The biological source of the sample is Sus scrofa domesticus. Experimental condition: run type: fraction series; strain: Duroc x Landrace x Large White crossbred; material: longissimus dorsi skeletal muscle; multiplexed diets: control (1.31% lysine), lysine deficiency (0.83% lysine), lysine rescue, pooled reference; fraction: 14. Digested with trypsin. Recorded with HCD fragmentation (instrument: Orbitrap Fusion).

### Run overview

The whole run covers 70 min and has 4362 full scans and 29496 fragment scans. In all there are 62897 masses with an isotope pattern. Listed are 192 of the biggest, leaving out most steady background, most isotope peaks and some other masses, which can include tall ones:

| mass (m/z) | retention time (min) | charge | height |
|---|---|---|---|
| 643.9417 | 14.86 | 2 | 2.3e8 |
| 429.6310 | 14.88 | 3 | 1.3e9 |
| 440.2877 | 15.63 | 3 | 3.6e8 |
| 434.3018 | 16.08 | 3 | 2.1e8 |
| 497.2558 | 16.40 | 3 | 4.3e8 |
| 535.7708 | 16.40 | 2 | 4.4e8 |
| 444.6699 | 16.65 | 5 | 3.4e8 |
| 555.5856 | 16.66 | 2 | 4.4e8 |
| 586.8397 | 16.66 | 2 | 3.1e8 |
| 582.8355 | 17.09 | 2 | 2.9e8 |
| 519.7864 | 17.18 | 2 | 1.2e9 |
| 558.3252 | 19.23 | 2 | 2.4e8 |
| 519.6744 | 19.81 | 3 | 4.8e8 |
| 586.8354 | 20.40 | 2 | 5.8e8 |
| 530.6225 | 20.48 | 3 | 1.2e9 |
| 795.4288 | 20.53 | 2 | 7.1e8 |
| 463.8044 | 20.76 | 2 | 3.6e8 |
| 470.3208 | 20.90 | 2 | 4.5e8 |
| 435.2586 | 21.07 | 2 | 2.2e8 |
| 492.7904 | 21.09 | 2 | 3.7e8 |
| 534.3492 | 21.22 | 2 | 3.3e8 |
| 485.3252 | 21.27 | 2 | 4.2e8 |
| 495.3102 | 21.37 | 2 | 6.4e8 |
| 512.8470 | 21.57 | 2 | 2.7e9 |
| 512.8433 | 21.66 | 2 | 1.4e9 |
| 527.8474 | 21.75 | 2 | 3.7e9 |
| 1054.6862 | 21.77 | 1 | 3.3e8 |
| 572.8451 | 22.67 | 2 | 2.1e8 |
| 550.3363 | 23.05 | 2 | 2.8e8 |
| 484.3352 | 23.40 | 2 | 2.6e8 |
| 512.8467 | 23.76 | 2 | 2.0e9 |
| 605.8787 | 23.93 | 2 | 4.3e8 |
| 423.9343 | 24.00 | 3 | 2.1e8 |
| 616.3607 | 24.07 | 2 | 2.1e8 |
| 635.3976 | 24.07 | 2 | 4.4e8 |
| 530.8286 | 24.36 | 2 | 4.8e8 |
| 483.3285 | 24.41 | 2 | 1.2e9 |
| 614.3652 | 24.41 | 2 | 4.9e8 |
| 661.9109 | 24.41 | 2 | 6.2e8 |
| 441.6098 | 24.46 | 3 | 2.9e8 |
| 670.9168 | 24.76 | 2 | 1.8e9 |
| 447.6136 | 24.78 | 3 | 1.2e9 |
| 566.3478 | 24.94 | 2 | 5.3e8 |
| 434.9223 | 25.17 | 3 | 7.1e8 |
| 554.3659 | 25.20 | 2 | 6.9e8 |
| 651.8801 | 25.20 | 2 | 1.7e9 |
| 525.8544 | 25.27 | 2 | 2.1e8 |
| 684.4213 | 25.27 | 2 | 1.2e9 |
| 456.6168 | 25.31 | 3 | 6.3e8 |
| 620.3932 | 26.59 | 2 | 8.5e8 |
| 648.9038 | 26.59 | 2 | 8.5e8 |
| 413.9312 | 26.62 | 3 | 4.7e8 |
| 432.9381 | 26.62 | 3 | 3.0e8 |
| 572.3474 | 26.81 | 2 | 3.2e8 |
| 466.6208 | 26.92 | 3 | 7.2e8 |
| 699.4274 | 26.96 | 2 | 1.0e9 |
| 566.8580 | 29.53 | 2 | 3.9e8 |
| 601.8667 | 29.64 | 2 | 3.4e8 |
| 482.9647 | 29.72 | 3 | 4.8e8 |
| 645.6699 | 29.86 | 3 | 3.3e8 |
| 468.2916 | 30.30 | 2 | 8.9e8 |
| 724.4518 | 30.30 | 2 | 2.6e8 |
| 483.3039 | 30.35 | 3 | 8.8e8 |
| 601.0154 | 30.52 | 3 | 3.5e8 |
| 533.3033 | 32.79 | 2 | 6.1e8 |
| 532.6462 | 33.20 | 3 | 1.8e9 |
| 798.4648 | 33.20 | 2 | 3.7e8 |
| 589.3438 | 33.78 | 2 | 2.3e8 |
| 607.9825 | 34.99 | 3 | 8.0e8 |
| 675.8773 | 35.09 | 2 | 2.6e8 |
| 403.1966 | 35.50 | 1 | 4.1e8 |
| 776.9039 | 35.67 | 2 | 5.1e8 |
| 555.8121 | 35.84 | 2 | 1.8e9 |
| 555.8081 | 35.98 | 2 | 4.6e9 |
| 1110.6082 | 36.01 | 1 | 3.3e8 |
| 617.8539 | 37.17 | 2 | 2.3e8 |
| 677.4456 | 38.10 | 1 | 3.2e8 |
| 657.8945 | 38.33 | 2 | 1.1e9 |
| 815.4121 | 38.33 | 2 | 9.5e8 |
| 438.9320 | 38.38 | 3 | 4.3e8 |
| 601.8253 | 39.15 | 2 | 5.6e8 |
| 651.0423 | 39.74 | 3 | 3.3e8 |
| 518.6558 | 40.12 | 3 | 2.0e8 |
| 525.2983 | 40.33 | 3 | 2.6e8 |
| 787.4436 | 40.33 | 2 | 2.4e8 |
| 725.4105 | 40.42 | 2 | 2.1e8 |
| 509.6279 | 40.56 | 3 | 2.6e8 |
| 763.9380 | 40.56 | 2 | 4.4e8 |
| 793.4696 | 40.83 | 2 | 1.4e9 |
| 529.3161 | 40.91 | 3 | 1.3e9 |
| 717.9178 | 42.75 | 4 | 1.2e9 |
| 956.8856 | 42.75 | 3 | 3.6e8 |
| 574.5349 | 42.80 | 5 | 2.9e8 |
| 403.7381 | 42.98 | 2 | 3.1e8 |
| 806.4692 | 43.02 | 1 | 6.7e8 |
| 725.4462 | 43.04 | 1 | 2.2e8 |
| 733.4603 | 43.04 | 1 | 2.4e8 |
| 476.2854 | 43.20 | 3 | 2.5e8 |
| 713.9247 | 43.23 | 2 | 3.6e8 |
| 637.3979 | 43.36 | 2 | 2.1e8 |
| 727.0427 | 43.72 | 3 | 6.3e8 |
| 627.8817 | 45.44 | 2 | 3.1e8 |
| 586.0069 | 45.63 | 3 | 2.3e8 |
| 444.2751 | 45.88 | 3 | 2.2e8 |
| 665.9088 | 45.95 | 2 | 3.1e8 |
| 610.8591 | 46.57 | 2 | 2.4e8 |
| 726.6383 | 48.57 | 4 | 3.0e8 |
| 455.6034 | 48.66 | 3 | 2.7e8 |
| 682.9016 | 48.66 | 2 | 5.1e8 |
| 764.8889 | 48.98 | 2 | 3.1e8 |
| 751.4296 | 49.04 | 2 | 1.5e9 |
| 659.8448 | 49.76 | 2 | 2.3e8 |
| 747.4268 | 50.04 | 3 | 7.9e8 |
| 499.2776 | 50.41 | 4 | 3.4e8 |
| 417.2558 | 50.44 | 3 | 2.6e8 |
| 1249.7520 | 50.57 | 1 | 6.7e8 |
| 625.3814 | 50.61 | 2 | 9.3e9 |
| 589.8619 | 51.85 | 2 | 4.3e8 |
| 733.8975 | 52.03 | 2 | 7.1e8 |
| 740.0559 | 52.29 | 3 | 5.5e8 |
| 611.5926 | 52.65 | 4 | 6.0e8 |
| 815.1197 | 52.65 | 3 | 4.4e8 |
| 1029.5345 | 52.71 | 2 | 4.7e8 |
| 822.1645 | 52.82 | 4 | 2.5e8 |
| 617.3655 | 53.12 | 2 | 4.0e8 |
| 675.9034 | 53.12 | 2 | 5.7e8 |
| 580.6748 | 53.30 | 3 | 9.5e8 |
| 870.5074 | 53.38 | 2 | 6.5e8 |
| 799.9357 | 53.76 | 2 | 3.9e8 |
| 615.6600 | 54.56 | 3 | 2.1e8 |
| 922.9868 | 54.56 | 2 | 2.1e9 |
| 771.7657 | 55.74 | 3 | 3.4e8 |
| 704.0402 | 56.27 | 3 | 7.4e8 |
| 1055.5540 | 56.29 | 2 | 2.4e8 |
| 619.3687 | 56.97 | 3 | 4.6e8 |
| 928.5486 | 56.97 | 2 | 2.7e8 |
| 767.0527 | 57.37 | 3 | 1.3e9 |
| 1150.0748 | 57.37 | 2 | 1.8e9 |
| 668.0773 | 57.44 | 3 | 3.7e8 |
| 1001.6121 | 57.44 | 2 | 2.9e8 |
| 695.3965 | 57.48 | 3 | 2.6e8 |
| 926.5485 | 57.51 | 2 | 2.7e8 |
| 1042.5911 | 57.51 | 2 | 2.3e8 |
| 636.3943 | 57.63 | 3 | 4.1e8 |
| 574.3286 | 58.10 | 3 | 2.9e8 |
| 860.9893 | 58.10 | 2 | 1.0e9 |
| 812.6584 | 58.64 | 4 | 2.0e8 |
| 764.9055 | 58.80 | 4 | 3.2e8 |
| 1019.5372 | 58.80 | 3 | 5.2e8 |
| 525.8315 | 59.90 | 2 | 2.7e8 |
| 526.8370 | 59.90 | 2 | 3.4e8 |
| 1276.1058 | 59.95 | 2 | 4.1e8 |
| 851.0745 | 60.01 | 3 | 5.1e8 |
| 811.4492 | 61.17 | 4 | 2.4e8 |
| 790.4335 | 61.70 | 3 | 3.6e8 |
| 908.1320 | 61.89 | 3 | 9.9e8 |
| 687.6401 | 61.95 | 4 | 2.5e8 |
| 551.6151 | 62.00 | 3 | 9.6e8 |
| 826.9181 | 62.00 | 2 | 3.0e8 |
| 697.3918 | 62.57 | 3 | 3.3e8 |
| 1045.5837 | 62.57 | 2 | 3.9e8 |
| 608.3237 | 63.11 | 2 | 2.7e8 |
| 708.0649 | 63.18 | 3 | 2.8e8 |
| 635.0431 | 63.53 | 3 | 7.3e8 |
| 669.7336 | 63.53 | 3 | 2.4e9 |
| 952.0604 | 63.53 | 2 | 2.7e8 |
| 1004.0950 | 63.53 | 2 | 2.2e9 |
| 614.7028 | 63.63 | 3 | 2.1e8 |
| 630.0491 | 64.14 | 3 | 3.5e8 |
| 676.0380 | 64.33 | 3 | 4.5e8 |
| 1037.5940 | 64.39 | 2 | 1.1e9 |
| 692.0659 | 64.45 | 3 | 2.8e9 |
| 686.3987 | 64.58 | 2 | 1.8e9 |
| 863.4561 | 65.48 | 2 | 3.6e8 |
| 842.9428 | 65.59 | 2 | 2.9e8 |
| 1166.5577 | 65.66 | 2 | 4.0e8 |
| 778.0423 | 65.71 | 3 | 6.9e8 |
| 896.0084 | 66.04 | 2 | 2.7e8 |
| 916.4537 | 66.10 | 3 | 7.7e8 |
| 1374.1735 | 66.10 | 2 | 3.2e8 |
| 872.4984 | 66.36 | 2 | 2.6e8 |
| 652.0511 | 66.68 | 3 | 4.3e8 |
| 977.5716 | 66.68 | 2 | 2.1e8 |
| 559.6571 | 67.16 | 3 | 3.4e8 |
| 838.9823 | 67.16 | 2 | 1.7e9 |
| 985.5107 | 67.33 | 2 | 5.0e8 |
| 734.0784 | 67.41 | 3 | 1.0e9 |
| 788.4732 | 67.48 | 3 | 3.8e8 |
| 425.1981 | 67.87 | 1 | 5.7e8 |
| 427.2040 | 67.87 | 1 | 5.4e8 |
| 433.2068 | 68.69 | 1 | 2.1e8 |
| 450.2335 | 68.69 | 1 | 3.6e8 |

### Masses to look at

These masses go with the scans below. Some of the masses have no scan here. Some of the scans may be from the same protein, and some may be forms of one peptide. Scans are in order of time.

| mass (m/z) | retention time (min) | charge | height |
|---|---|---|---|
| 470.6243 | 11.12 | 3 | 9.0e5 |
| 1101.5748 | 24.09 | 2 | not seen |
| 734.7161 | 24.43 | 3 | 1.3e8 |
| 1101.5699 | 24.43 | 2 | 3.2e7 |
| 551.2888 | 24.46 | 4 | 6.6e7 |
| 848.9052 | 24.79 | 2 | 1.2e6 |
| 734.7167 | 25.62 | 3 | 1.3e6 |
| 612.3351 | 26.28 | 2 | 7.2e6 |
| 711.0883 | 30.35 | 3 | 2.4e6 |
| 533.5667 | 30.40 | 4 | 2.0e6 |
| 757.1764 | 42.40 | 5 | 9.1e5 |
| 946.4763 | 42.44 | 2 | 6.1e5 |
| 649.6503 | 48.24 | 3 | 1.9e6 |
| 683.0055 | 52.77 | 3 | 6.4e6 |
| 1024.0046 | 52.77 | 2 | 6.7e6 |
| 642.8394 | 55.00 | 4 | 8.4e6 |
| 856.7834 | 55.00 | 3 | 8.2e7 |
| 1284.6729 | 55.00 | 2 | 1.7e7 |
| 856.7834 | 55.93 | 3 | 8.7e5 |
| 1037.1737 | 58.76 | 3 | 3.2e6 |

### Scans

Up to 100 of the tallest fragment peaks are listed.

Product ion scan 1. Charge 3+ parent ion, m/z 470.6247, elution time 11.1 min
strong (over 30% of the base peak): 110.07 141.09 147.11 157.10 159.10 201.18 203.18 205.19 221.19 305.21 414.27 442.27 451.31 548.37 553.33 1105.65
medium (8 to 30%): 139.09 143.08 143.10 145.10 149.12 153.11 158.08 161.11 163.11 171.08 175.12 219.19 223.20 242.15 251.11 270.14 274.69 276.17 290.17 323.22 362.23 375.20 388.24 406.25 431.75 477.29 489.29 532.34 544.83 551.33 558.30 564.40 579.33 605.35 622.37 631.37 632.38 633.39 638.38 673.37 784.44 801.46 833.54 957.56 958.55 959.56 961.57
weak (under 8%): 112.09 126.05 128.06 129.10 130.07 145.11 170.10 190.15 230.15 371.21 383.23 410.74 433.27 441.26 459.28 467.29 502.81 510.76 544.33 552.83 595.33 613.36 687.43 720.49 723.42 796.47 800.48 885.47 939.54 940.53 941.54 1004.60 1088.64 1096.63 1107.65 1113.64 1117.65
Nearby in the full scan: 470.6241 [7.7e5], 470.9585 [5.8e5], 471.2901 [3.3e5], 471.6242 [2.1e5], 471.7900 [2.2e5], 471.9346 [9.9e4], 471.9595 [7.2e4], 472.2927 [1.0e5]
Interpretation: [iTRAQ8plex]-TAQTRPK[iTRAQ8plex], probability 40%
Source protein: a variant or close relative of IgG heavy chain (IGHG, L8B149), if the peptide is right
Marked peaks:
* 112.09 = R-NH3 immonium
* 274.69 = y2(2+)
* 305.21 = whole tag
* 406.25 = b1
* 431.75 = b5(2+)
* 451.31 = y1
* 459.28 = b2-H2O
* 467.29 = y5(2+)
* 477.29 = b2
* 502.81 = y6(2+)
* 548.37 = y2
* 605.35 = b3
* 687.43 = y3-NH3
* 941.54 = b6-H2O
* 959.56 = b6
* 1004.60 = y6

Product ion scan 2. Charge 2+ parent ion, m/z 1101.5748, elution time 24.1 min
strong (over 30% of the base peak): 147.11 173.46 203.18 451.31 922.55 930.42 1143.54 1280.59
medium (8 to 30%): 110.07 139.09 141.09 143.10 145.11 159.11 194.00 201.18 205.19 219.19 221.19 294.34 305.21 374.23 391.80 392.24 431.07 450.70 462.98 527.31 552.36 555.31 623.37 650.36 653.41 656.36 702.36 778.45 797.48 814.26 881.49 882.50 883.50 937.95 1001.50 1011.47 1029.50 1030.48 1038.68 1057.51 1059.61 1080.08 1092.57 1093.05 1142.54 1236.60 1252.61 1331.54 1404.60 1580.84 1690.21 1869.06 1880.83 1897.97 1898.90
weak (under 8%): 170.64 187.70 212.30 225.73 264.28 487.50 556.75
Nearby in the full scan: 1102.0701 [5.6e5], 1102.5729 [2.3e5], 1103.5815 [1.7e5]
Interpretation: [iTRAQ8plex]-SYTC[Carbamidomethyl]NVNHPATTTK[iTRAQ8plex], probability 99%
Source protein: IgG heavy chain (IGHG, L8B149)
Marked peaks:
* 110.07 = H immonium
* 392.24 = b1
* 451.31 = y1
* 527.31 = a2
* 552.36 = y2
* 555.31 = b2
* 653.41 = y3
* 656.36 = b3
* 922.55 = y6
* 930.42 = b5
* 1001.50 = a6
* 1029.50 = b6
* 1059.61 = y7
* 1092.57 = prec-H2O(2+)
* 1093.05 = prec-NH3(2+)
* 1143.54 = b7
* 1280.59 = b8

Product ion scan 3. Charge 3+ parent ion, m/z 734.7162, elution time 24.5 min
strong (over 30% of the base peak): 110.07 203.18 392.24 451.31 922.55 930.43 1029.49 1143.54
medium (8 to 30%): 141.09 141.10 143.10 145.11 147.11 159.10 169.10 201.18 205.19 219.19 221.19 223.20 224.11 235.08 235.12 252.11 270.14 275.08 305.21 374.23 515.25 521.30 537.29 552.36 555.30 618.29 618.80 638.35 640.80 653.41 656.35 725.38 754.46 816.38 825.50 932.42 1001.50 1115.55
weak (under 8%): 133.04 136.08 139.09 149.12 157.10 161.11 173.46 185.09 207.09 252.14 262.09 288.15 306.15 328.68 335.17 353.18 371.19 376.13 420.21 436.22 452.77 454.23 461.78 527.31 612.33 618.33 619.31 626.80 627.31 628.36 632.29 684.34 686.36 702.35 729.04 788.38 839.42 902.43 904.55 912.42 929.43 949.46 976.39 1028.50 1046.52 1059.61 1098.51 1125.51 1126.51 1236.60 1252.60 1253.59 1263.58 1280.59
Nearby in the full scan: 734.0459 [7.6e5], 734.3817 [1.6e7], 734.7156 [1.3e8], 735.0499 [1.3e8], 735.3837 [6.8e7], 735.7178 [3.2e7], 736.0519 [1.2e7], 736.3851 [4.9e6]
Same neutral mass as scan 2, in a different charge state and at about the same time. Recurring here: that scan's b6, b7, b8, y1, y2, y3, y6 and y7.
Interpretation: [iTRAQ8plex]-SYTC[Carbamidomethyl]NVNHPATTTK[iTRAQ8plex], probability 99%
Source protein: IgG heavy chain (IGHG, L8B149)
Marked peaks:
* 110.07 = H immonium
* 133.04 = C(cam) immonium
* 136.08 = Y immonium
* 141.10 = internal PA-CO
* 169.10 = internal PA
* 224.11 = internal NH-CO
* 235.12 = internal HP
* 252.11 = internal NH
* 252.14 = internal PAT-H2O
* 262.09 = internal TC[Carbamidomethyl]
* 270.14 = internal PAT
* 275.08 = internal C[Carbamidomethyl]N
* 306.15 = internal HPA
* 371.19 = internal PATT
* 376.13 = internal TC[Carbamidomethyl]N
* 392.24 = b1
* 451.31 = y1
* 452.77 = y6-H2O(2+)
* 461.78 = y6(2+)
* 521.30 = y7-H2O(2+)
* 527.31 = a2
* 537.29 = b2-H2O
* 552.36 = y2
* 555.30 = b2
* 628.36 = a3
* 632.29 = b8-NH3(2+)
* 638.35 = b3-H2O
* 640.80 = b8(2+)
* 653.41 = y3
* 656.35 = b3
* 729.04 = prec-NH3(3+)
* 754.46 = y4
* 788.38 = a4
* 816.38 = b4
* 825.50 = y5
* 902.43 = a5
* 912.42 = b5-H2O
* 922.55 = y6
* 930.43 = b5
* 1001.50 = a6
* 1029.49 = b6
* 1059.61 = y7
* 1115.55 = a7
* 1126.51 = b7-NH3
* 1143.54 = b7
* 1252.60 = a8
* 1263.58 = b8-NH3
* 1280.59 = b8

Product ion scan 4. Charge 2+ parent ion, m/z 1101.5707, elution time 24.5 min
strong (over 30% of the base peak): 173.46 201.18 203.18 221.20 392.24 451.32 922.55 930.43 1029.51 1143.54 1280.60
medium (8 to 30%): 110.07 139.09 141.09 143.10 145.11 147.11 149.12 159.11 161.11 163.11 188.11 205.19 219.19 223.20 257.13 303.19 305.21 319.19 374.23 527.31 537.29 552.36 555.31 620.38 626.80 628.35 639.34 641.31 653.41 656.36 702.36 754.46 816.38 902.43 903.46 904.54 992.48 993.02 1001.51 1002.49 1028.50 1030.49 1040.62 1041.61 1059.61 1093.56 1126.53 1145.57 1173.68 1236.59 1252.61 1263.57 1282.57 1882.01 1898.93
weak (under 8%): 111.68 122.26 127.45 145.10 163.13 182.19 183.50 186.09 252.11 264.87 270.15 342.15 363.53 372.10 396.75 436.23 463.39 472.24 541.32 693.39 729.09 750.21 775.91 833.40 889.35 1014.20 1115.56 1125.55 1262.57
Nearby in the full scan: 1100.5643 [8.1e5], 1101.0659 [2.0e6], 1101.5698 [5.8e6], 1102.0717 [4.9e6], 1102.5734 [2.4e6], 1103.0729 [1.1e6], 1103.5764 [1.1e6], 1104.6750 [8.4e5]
Same neutral mass as scan 3, in a different charge state and at about the same time. Recurring here: that scan's b7, b8, y1, y2, y3, y4, y6 and y7.
Interpretation: [iTRAQ8plex]-SYTC[Carbamidomethyl]NVNHPATTTK[iTRAQ8plex], probability 99%
Source protein: IgG heavy chain (IGHG, L8B149)
Marked peaks:
* 110.07 = H immonium
* 305.21 = whole tag
* 392.24 = b1
* 451.32 = y1
* 472.24 = internal PATTT
* 527.31 = a2
* 537.29 = b2-H2O
* 552.36 = y2
* 555.31 = b2
* 628.35 = a3
* 653.41 = y3
* 656.36 = b3
* 754.46 = y4
* 816.38 = b4
* 902.43 = a5
* 904.54 = y6-H2O
* 922.55 = y6
* 930.43 = b5
* 1001.51 = a6
* 1029.51 = b6
* 1041.61 = y7-H2O
* 1059.61 = y7
* 1126.53 = b7-NH3
* 1143.54 = b7
* 1252.61 = a8
* 1262.57 = b8-H2O
* 1263.57 = b8-NH3
* 1280.60 = b8

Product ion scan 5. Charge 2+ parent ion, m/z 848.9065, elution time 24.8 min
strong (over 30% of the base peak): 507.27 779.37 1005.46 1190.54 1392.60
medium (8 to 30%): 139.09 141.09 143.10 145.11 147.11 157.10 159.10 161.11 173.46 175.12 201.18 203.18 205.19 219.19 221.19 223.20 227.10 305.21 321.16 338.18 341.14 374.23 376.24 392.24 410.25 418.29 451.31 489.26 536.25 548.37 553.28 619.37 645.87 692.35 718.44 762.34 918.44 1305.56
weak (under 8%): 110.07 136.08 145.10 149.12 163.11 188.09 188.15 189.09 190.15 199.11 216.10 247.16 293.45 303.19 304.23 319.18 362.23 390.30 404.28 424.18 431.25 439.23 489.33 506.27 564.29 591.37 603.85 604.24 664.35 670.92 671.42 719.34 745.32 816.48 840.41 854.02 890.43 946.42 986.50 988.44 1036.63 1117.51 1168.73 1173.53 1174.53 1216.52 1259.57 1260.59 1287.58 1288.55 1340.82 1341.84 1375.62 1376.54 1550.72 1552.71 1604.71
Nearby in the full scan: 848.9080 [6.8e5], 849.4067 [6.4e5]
Interpretation: [iTRAQ8plex]-SN[Deamidated]GQPEPENTYR, probability 99%
Source protein: a variant or close relative of IgG heavy chain (IGHG, L8B149)
Marked peaks:
* 136.08 = Y immonium
* 175.12 = y1
* 199.11 = internal PE-CO
* 216.10 = internal NT
* 227.10 = internal PE
* 321.16 = y2-NH3
* 338.18 = y2
* 341.14 = internal PEN
* 392.24 = b1
* 439.23 = y3
* 489.26 = b2-H2O
* 507.27 = b2
* 536.25 = y4-NH3
* 553.28 = y4
* 564.29 = b3
* 664.35 = a4
* 692.35 = b4
* 762.34 = y6-NH3
* 779.37 = y6
* 840.41 = prec-NH3(2+)
* 918.44 = b6
* 988.44 = y8-NH3
* 1005.46 = y8
* 1173.53 = y10-NH3
* 1174.53 = y10-NH3 13C
* 1190.54 = y10
* 1287.58 = y11-H2O
* 1288.55 = y11-NH3
* 1305.56 = y11

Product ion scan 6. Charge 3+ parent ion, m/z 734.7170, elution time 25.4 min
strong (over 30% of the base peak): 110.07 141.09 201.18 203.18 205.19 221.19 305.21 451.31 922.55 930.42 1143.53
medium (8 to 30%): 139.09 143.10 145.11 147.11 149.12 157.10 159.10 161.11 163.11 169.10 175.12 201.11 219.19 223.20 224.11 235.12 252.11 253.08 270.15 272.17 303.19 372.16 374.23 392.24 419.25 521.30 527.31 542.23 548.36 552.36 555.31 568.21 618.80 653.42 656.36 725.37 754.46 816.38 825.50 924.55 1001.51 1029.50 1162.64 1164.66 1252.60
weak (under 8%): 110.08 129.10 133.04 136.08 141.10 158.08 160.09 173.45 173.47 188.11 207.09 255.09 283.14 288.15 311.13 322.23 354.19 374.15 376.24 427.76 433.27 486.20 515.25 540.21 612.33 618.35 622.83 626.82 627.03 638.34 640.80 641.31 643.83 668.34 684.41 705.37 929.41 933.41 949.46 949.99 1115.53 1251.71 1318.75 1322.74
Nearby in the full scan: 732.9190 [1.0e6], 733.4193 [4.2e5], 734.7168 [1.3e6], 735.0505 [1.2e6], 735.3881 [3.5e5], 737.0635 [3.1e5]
The same neutral mass as scan 4, in a different charge state. The peaks in common include scan 4's b5, b6, b7, y1, y2, y3, y4 and y6.
Interpretation: [iTRAQ8plex]-SYTC[Carbamidomethyl]NVNHPATTTK[iTRAQ8plex], probability 99%
Source protein: IgG heavy chain (IGHG, L8B149)
Marked peaks:
* 110.07 = H immonium
* 133.04 = C(cam) immonium
* 136.08 = Y immonium
* 270.15 = internal PAT
* 374.15 = internal C[Carbamidomethyl]NV
* 392.24 = b1
* 451.31 = y1
* 521.30 = y7-H2O(2+)
* 527.31 = a2
* 552.36 = y2
* 555.31 = b2
* 638.34 = b3-H2O
* 640.80 = b8(2+)
* 653.42 = y3
* 656.36 = b3
* 754.46 = y4
* 816.38 = b4
* 825.50 = y5
* 922.55 = y6
* 930.42 = b5
* 1029.50 = b6
* 1143.53 = b7

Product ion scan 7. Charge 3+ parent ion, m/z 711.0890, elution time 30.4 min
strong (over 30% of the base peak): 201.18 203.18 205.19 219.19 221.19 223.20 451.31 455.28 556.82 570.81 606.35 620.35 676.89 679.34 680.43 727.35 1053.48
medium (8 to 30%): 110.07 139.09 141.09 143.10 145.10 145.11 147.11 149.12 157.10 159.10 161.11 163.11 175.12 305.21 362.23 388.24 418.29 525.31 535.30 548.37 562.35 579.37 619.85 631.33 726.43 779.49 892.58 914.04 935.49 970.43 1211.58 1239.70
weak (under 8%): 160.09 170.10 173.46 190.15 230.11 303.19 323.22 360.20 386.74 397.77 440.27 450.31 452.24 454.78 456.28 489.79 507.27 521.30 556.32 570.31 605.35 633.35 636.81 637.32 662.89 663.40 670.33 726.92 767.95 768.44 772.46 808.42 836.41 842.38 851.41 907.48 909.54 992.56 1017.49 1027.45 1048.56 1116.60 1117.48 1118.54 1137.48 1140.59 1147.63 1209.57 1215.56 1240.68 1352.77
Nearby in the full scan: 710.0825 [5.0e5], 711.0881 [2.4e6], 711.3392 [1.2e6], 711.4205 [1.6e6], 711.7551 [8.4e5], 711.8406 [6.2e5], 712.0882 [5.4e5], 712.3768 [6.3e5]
Interpretation: [iTRAQ8plex]-GK[iTRAQ8plex]DC[Carbamidomethyl]AVIVTQK[iTRAQ8plex], probability 99%
Source protein: Proteasome subunit alpha type (PSMA6, A0A8D1LDG2)
Marked peaks:
* 362.23 = b1
* 397.77 = b2(2+)
* 451.31 = y1
* 455.28 = b3(2+)
* 535.30 = b4(2+)
* 562.35 = y2-NH3
* 570.81 = b5(2+)
* 579.37 = y2
* 620.35 = b6(2+)
* 663.40 = y3-NH3
* 676.89 = b7(2+)
* 680.43 = y3
* 726.43 = b8(2+)
* 767.95 = b9-H2O(2+)
* 768.44 = b9-NH3(2+)
* 779.49 = y4
* 892.58 = y5
* 909.54 = b3
* 1239.70 = b6
* 1352.77 = b7

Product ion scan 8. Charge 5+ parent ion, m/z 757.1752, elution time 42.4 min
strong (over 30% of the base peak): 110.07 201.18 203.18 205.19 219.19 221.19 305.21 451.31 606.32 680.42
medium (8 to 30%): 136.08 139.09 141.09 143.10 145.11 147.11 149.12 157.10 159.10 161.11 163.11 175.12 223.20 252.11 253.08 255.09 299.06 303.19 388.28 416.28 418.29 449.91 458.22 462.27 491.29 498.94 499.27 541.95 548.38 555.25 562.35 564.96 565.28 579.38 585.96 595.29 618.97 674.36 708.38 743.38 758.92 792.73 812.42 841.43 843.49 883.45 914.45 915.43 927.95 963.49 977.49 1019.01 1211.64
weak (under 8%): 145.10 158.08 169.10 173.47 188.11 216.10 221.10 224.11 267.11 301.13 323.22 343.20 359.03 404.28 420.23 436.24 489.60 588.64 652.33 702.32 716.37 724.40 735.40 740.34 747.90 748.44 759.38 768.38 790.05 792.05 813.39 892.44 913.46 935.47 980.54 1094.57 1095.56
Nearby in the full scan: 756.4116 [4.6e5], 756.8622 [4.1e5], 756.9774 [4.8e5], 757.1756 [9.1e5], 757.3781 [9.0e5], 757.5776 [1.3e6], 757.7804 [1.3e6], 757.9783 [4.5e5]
Interpretation: [iTRAQ8plex]-WDHGDK[iTRAQ8plex]FEC[Carbamidomethyl]AVM[Oxidation]HEALHNHYTQK[iTRAQ8plex], probability 99%
Source protein: a variant or close relative of IgG heavy chain (IGHG, L8B149)
Marked peaks:
* 110.07 = H immonium
* 136.08 = Y immonium
* 449.91 = b6(3+)
* 451.31 = y1
* 458.22 = b5(2+)
* 491.29 = b1
* 498.94 = b7(3+)
* 499.27 = b7(3+) 13C
* 541.95 = b8(3+)
* 562.35 = y2-NH3
* 579.38 = y2
* 595.29 = b9(3+)
* 606.32 = b2
* 618.97 = b10(3+)
* 674.36 = b6(2+)
* 680.42 = y3
* 708.38 = y9(2+)
* 743.38 = b3
* 747.90 = b7(2+)
* 812.42 = b8(2+)
* 813.39 = b15(3+)
* 841.43 = y11(2+)
* 843.49 = y4
* 892.44 = b9(2+)
* 915.43 = b5
* 927.95 = b10(2+)
* 977.49 = b11(2+)
* 980.54 = y5

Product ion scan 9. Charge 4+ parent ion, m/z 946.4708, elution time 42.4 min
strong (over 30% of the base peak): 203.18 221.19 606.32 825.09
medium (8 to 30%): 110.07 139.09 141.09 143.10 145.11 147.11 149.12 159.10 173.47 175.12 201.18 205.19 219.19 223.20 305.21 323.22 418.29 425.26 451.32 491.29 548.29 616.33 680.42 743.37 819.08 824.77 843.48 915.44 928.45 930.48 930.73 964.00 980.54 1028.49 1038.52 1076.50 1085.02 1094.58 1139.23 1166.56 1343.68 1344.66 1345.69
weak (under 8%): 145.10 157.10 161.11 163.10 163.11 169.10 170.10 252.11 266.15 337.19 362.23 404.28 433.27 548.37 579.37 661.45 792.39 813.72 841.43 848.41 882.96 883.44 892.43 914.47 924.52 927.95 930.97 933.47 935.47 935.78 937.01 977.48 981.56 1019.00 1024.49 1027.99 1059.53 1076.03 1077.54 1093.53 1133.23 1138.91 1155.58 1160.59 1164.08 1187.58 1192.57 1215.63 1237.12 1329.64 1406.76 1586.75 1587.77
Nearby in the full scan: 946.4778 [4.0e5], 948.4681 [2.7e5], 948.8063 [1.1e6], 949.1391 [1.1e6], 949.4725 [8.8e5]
Interpretation: [iTRAQ8plex]-WDHGDK[iTRAQ8plex]FEC[Carbamidomethyl]AVM[Oxidation]HEALHNHYTQK[iTRAQ8plex] via the M+1 peak, probability 90%; or [iTRAQ8plex]-WDHGDK[iTRAQ8plex]FEC[Carbamidomethyl]AVMH[Oxidation]EALHNHYTQK[iTRAQ8plex] via the M+1 peak, probability 5%
The site of the modification is ambiguous.
Source protein: a variant or close relative of IgG heavy chain (IGHG, L8B149)
Marked peaks for the first candidate:
* 110.07 = H immonium
* 451.32 = y1
* 491.29 = b1
* 579.37 = y2
* 606.32 = b2
* 616.33 = y7(2+)
* 680.42 = y3
* 743.37 = b3
* 841.43 = y11(2+)
* 843.48 = y4
* 883.44 = b9-H2O(2+)
* 892.43 = b9(2+)
* 915.44 = b5
* 927.95 = b10(2+)
* 928.45 = b10(2+) 13C
* 977.48 = b11(2+)
* 980.54 = y5
* 1059.53 = y21(3+)
* 1094.58 = y6
* 1344.66 = b17(2+)

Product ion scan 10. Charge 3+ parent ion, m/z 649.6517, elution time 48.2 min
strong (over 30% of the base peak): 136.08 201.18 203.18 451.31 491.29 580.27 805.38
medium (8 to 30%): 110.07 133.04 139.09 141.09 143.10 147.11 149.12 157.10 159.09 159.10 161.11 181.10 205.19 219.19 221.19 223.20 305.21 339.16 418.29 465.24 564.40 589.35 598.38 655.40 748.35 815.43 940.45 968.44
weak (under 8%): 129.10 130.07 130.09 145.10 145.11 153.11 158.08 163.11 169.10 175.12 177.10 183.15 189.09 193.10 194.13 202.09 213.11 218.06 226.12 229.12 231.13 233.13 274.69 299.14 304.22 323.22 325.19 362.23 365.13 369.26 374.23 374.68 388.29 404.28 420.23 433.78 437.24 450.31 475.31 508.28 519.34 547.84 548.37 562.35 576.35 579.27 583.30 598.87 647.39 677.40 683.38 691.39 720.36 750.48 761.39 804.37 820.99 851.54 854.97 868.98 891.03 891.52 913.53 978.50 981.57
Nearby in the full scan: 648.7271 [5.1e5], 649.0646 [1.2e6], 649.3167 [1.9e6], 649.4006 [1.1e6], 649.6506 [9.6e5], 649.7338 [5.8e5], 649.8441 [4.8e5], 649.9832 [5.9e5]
Interpretation: [iTRAQ8plex]-C[Carbamidomethyl]DPAGYYC[Carbamidomethyl]GFK[iTRAQ8plex] via the M+1 peak, probability 99%
Source protein: Proteasome subunit alpha type (PSMA6, A0A8D1LDG2)
Marked peaks:
* 133.04 = C(cam) immonium
* 136.08 = Y immonium
* 437.24 = a1
* 451.31 = y1
* 465.24 = b1
* 580.27 = b2
* 598.38 = y2
* 655.40 = y3
* 720.36 = a4
* 748.35 = b4
* 805.38 = b5
* 815.43 = y4
* 940.45 = a6
* 968.44 = b6
* 978.50 = y5

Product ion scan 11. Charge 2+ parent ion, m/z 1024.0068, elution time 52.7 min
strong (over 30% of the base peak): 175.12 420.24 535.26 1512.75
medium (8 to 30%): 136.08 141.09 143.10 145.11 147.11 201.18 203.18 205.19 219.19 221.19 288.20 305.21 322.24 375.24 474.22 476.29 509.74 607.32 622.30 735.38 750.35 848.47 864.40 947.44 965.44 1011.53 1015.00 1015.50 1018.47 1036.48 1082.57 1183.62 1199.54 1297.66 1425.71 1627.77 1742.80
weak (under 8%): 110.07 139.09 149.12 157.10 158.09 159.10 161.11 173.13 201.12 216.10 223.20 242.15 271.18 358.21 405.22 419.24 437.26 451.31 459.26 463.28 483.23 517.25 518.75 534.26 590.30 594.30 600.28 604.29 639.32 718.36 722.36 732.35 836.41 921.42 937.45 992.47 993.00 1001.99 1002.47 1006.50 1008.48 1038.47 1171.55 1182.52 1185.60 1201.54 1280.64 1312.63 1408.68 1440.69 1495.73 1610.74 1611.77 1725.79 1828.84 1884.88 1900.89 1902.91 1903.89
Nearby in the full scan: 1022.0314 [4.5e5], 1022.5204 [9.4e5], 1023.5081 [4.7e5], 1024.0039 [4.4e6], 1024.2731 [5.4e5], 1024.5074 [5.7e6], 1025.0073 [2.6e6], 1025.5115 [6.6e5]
Interpretation: [iTRAQ8plex]-DDSQNTAYLQMTSLR, probability 99%
Source protein: IgG heavy chain (IGHG, L8B149)
Marked peaks:
* 136.08 = Y immonium
* 158.09 = y1-NH3
* 173.13 = internal SL-CO
* 175.12 = y1
* 201.12 = internal SL
* 216.10 = internal SQ
* 242.15 = internal LQ
* 271.18 = y2-NH3
* 288.20 = y2
* 358.21 = y3-NH3
* 375.24 = y3
* 405.22 = internal YLQ
* 420.24 = b1
* 459.26 = y4-NH3
* 476.29 = y4
* 517.25 = b2-H2O
* 535.26 = b2
* 590.30 = y5-NH3
* 594.30 = a3
* 604.29 = b3-H2O
* 607.32 = y5
* 622.30 = b3
* 718.36 = y6-NH3
* 722.36 = a4
* 732.35 = b4-H2O
* 735.38 = y6
* 750.35 = b4
* 836.41 = a5
* 848.47 = y7
* 864.40 = b5
* 937.45 = a6
* 947.44 = b6-H2O
* 965.44 = b6
* 1008.48 = a7
* 1011.53 = y8
* 1015.00 = prec-H2O(2+)
* 1015.50 = prec-NH3(2+)
* 1018.47 = b7-H2O
* 1036.48 = b7
* 1082.57 = y9
* 1171.55 = a8
* 1182.52 = b8-NH3
* 1183.62 = y10
* 1199.54 = b8
* 1280.64 = y11-NH3
* 1297.66 = y11
* 1312.63 = b9
* 1408.68 = y12-NH3
* 1425.71 = y12
* 1440.69 = b10
* 1495.73 = y13-NH3
* 1512.75 = y13
* 1610.74 = y14-NH3
* 1627.77 = y14
* 1742.80 = b13-NH3

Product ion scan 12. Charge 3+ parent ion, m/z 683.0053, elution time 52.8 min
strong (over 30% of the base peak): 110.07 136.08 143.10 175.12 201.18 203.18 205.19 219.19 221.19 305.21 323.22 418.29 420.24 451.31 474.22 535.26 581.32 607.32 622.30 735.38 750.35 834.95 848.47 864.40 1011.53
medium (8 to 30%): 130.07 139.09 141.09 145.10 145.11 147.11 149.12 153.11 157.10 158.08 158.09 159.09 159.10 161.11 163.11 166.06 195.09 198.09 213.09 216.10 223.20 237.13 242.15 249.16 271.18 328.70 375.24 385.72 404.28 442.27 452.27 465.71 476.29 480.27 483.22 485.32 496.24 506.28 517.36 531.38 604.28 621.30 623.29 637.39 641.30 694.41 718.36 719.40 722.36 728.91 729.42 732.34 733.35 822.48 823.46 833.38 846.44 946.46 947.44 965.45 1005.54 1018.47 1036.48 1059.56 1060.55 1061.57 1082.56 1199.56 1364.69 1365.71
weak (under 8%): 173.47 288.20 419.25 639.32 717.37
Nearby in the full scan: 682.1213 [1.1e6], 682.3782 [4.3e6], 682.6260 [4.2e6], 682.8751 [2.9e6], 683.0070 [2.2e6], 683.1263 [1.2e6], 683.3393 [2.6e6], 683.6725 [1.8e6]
Same neutral mass as scan 11, at another charge and at about the same time. Shared peaks include scan 11's y2, y3, y4, y5, y6, y7, y8 and y9.
Interpretation: [iTRAQ8plex]-DDSQNTAYLQMTSLR, probability 99%
Source protein: IgG heavy chain (IGHG, L8B149)
Marked peaks:
* 136.08 = Y immonium
* 158.09 = y1-NH3
* 175.12 = y1
* 271.18 = y2-NH3
* 288.20 = y2
* 375.24 = y3
* 420.24 = b1
* 476.29 = y4
* 506.28 = y8(2+)
* 535.26 = b2
* 604.28 = b3-H2O
* 607.32 = y5
* 622.30 = b3
* 717.37 = y6-H2O
* 718.36 = y6-NH3
* 722.36 = a4
* 732.34 = b4-H2O
* 735.38 = y6
* 750.35 = b4
* 848.47 = y7
* 864.40 = b5
* 947.44 = b6-H2O
* 965.45 = b6
* 1011.53 = y8
* 1018.47 = b7-H2O
* 1036.48 = b7
* 1082.56 = y9
* 1199.56 = b8

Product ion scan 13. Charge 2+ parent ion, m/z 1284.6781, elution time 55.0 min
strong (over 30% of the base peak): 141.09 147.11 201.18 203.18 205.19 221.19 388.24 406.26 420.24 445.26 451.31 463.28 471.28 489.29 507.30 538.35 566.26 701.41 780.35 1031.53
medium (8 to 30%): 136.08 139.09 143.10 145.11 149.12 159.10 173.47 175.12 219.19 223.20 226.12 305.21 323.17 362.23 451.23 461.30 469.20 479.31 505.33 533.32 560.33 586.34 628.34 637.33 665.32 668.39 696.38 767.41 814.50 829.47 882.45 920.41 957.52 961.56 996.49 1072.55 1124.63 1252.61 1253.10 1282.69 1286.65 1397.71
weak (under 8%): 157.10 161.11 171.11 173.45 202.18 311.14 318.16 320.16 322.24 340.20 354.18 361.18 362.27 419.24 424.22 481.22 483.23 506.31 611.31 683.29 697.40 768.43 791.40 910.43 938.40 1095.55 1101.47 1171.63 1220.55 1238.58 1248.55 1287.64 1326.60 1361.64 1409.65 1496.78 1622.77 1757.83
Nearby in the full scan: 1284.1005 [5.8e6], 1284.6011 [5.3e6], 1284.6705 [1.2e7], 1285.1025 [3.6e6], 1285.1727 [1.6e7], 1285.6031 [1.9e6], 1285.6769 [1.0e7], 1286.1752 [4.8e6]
Interpretation: [iTRAQ8plex]-TTPPQQDVDGTYFLYSK[iTRAQ8plex], probability 99%
Source protein: a variant or close relative of IgG heavy chain (IGHG, L8B149)
Marked peaks:
* 136.08 = Y immonium
* 354.18 = internal PQQ
* 406.26 = b1
* 424.22 = internal YFL
* 451.23 = internal PPQQ
* 451.31 = y1
* 469.20 = internal PQQD
* 479.31 = a2
* 489.29 = b2-H2O
* 507.30 = b2
* 538.35 = y2
* 566.26 = internal PPQQD
* 586.34 = b3-H2O
* 665.32 = internal PPQQDV
* 701.41 = b4
* 814.50 = y4
* 829.47 = b5
* 957.52 = b6
* 961.56 = y5
* 1031.53 = y15(2+)
* 1072.55 = b7
* 1124.63 = y6
* 1171.63 = b8
* 1282.69 = y8
* 1286.65 = b9
* 1397.71 = y9
* 1496.78 = y10

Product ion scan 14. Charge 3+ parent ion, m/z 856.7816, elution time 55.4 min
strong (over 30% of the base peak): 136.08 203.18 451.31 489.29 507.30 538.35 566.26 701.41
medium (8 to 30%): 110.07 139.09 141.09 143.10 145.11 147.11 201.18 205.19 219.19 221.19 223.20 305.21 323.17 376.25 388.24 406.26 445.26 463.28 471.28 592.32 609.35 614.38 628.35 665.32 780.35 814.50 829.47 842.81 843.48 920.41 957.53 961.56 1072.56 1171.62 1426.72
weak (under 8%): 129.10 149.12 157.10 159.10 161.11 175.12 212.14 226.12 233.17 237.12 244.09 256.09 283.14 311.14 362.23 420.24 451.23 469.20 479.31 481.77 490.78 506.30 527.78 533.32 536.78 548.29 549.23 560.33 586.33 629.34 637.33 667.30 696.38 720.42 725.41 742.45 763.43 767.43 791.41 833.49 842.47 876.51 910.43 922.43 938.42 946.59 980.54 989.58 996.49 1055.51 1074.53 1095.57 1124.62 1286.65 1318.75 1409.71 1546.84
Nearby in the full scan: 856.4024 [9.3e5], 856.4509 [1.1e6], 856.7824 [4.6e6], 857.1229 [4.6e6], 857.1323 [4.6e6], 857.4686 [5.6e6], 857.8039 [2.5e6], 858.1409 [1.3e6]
Same neutral mass as scan 13, at another charge and at about the same time. Recurring here: scan 13's b7, b8, b9, y1, y2, y4, y5 and y6.
Interpretation: [iTRAQ8plex]-TTPPQQDVDGTYFLYSK[iTRAQ8plex], probability 99%
Source protein: a variant or close relative of IgG heavy chain (IGHG, L8B149)
Marked peaks:
* 136.08 = Y immonium
* 406.26 = b1
* 451.31 = y1
* 469.20 = internal PQQD
* 479.31 = a2
* 489.29 = b2-H2O
* 507.30 = b2
* 538.35 = y2
* 566.26 = internal PPQQD
* 665.32 = internal PPQQDV
* 701.41 = b4
* 814.50 = y4
* 829.47 = b5
* 957.53 = b6
* 961.56 = y5
* 1072.56 = b7
* 1124.62 = y6
* 1171.62 = b8
* 1286.65 = b9
* 1426.72 = b11-H2O

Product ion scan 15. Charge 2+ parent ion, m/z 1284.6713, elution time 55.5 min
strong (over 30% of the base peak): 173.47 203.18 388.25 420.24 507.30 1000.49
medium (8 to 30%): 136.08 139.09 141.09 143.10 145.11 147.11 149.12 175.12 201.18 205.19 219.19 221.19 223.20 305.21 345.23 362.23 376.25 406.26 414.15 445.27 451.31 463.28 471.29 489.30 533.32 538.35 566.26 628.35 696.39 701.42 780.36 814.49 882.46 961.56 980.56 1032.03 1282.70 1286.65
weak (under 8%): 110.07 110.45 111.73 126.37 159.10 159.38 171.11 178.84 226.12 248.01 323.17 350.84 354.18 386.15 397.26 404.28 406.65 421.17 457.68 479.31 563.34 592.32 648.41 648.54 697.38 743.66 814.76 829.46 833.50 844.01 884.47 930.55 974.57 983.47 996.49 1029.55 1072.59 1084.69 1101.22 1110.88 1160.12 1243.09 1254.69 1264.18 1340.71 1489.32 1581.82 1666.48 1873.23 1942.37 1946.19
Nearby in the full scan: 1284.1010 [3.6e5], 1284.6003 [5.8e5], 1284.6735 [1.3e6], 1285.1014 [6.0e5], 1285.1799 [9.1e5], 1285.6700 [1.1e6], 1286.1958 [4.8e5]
The same neutral mass as scan 14, at another charge and at about the same time. The peaks in common include scan 14's b2, b4, b5, b9, y1, y2, y4 and y5.
Interpretation: [iTRAQ8plex]-TTPPQQDVDGTYFLYSK[iTRAQ8plex], probability 99%
Source protein: a variant or close relative of IgG heavy chain (IGHG, L8B149)
Marked peaks:
* 136.08 = Y immonium
* 406.26 = b1
* 451.31 = y1
* 479.31 = a2
* 489.30 = b2-H2O
* 507.30 = b2
* 538.35 = y2
* 701.42 = b4
* 814.49 = y4
* 829.46 = b5
* 961.56 = y5
* 1282.70 = y8
* 1286.65 = b9

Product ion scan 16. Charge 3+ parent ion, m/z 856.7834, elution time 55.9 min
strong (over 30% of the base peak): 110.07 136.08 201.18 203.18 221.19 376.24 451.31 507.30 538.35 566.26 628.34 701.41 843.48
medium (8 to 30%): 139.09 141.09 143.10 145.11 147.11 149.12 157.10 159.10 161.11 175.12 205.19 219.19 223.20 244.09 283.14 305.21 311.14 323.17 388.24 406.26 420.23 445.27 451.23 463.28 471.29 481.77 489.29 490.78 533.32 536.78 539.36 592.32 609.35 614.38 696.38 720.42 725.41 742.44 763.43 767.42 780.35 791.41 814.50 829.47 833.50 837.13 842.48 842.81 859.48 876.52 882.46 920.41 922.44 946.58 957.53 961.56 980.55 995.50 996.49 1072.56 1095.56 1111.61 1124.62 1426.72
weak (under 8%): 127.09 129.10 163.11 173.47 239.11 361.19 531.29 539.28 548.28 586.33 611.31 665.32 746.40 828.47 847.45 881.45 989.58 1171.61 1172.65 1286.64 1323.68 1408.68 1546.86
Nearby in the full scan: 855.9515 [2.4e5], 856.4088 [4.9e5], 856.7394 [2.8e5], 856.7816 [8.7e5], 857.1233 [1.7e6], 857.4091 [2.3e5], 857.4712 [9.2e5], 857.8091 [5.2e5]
Same neutral mass as scan 15, in a different charge state and at about the same time. Shared peaks include that scan's b2, b4, b5, b9, y1, y2, y4 and y5.
Interpretation: [iTRAQ8plex]-TTPPQQDVDGTYFLYSK[iTRAQ8plex], probability 99%
Source protein: a variant or close relative of IgG heavy chain (IGHG, L8B149)
Marked peaks:
* 136.08 = Y immonium
* 406.26 = b1
* 451.31 = y1
* 489.29 = b2-H2O
* 507.30 = b2
* 538.35 = y2
* 566.26 = internal PPQQD
* 665.32 = internal PPQQDV
* 701.41 = b4
* 814.50 = y4
* 829.47 = b5
* 957.53 = b6
* 961.56 = y5
* 1072.56 = b7
* 1124.62 = y6
* 1171.61 = b8
* 1286.64 = b9
* 1426.72 = b11-H2O

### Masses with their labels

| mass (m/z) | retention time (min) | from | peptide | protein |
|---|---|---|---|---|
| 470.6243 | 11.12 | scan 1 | [iTRAQ8plex]-TAQTRPK[iTRAQ8plex] (only a guess) | a variant or close relative of IGHG, if the peptide is right |
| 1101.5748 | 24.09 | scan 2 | [iTRAQ8plex]-SYTC[Carbamidomethyl]NVNHPATTTK[iTRAQ8plex] | IGHG |
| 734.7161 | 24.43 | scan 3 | [iTRAQ8plex]-SYTC[Carbamidomethyl]NVNHPATTTK[iTRAQ8plex] | IGHG |
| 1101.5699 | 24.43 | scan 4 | [iTRAQ8plex]-SYTC[Carbamidomethyl]NVNHPATTTK[iTRAQ8plex] | IGHG |
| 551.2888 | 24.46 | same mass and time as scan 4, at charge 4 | [iTRAQ8plex]-SYTC[Carbamidomethyl]NVNHPATTTK[iTRAQ8plex] | IGHG |
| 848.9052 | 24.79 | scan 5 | [iTRAQ8plex]-SN[Deamidated]GQPEPENTYR | a variant or close relative of IGHG |
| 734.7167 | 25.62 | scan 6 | [iTRAQ8plex]-SYTC[Carbamidomethyl]NVNHPATTTK[iTRAQ8plex] | IGHG |
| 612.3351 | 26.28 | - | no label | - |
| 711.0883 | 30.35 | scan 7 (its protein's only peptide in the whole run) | [iTRAQ8plex]-GK[iTRAQ8plex]DC[Carbamidomethyl]AVIVTQK[iTRAQ8plex] | PSMA6 (rests on one peptide) |
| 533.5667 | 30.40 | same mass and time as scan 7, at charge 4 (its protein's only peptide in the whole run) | [iTRAQ8plex]-GK[iTRAQ8plex]DC[Carbamidomethyl]AVIVTQK[iTRAQ8plex] | PSMA6 (rests on one peptide) |
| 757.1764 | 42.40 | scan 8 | [iTRAQ8plex]-WDHGDK[iTRAQ8plex]FEC[Carbamidomethyl]AVM[Oxidation]HEALHNHYTQK[iTRAQ8plex] | a variant or close relative of IGHG |
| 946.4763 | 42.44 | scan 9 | [iTRAQ8plex]-WDHGDK[iTRAQ8plex]FEC[Carbamidomethyl]AVM[Oxidation]HEALHNHYTQK[iTRAQ8plex] via the M+1 peak (site uncertain) | a variant or close relative of IGHG |
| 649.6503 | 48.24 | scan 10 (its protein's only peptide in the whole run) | [iTRAQ8plex]-C[Carbamidomethyl]DPAGYYC[Carbamidomethyl]GFK[iTRAQ8plex] via the M+1 peak | PSMA6 (rests on one peptide) |
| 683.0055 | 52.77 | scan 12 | [iTRAQ8plex]-DDSQNTAYLQMTSLR | IGHG |
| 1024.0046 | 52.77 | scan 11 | [iTRAQ8plex]-DDSQNTAYLQMTSLR | IGHG |
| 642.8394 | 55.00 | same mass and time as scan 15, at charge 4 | [iTRAQ8plex]-TTPPQQDVDGTYFLYSK[iTRAQ8plex] | a variant or close relative of IGHG |
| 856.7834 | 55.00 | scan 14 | [iTRAQ8plex]-TTPPQQDVDGTYFLYSK[iTRAQ8plex] | a variant or close relative of IGHG |
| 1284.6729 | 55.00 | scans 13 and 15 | [iTRAQ8plex]-TTPPQQDVDGTYFLYSK[iTRAQ8plex] | a variant or close relative of IGHG |
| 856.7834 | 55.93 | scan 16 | [iTRAQ8plex]-TTPPQQDVDGTYFLYSK[iTRAQ8plex] | a variant or close relative of IGHG |
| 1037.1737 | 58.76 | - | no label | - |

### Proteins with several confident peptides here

- Scans 2, 3, 4, 5, 6, 8, 9, 11, 12, 13, 14, 15 and 16: 5 peptides of IgG heavy chain (IGHG, L8B149) or of its close relatives. Scan 1 may belong here too.
- Scans 7 and 10: 2 peptides of Proteasome subunit alpha type (PSMA6, A0A8D1LDG2). These scans cover residues 44-54 and 154-164 of its 250 residues.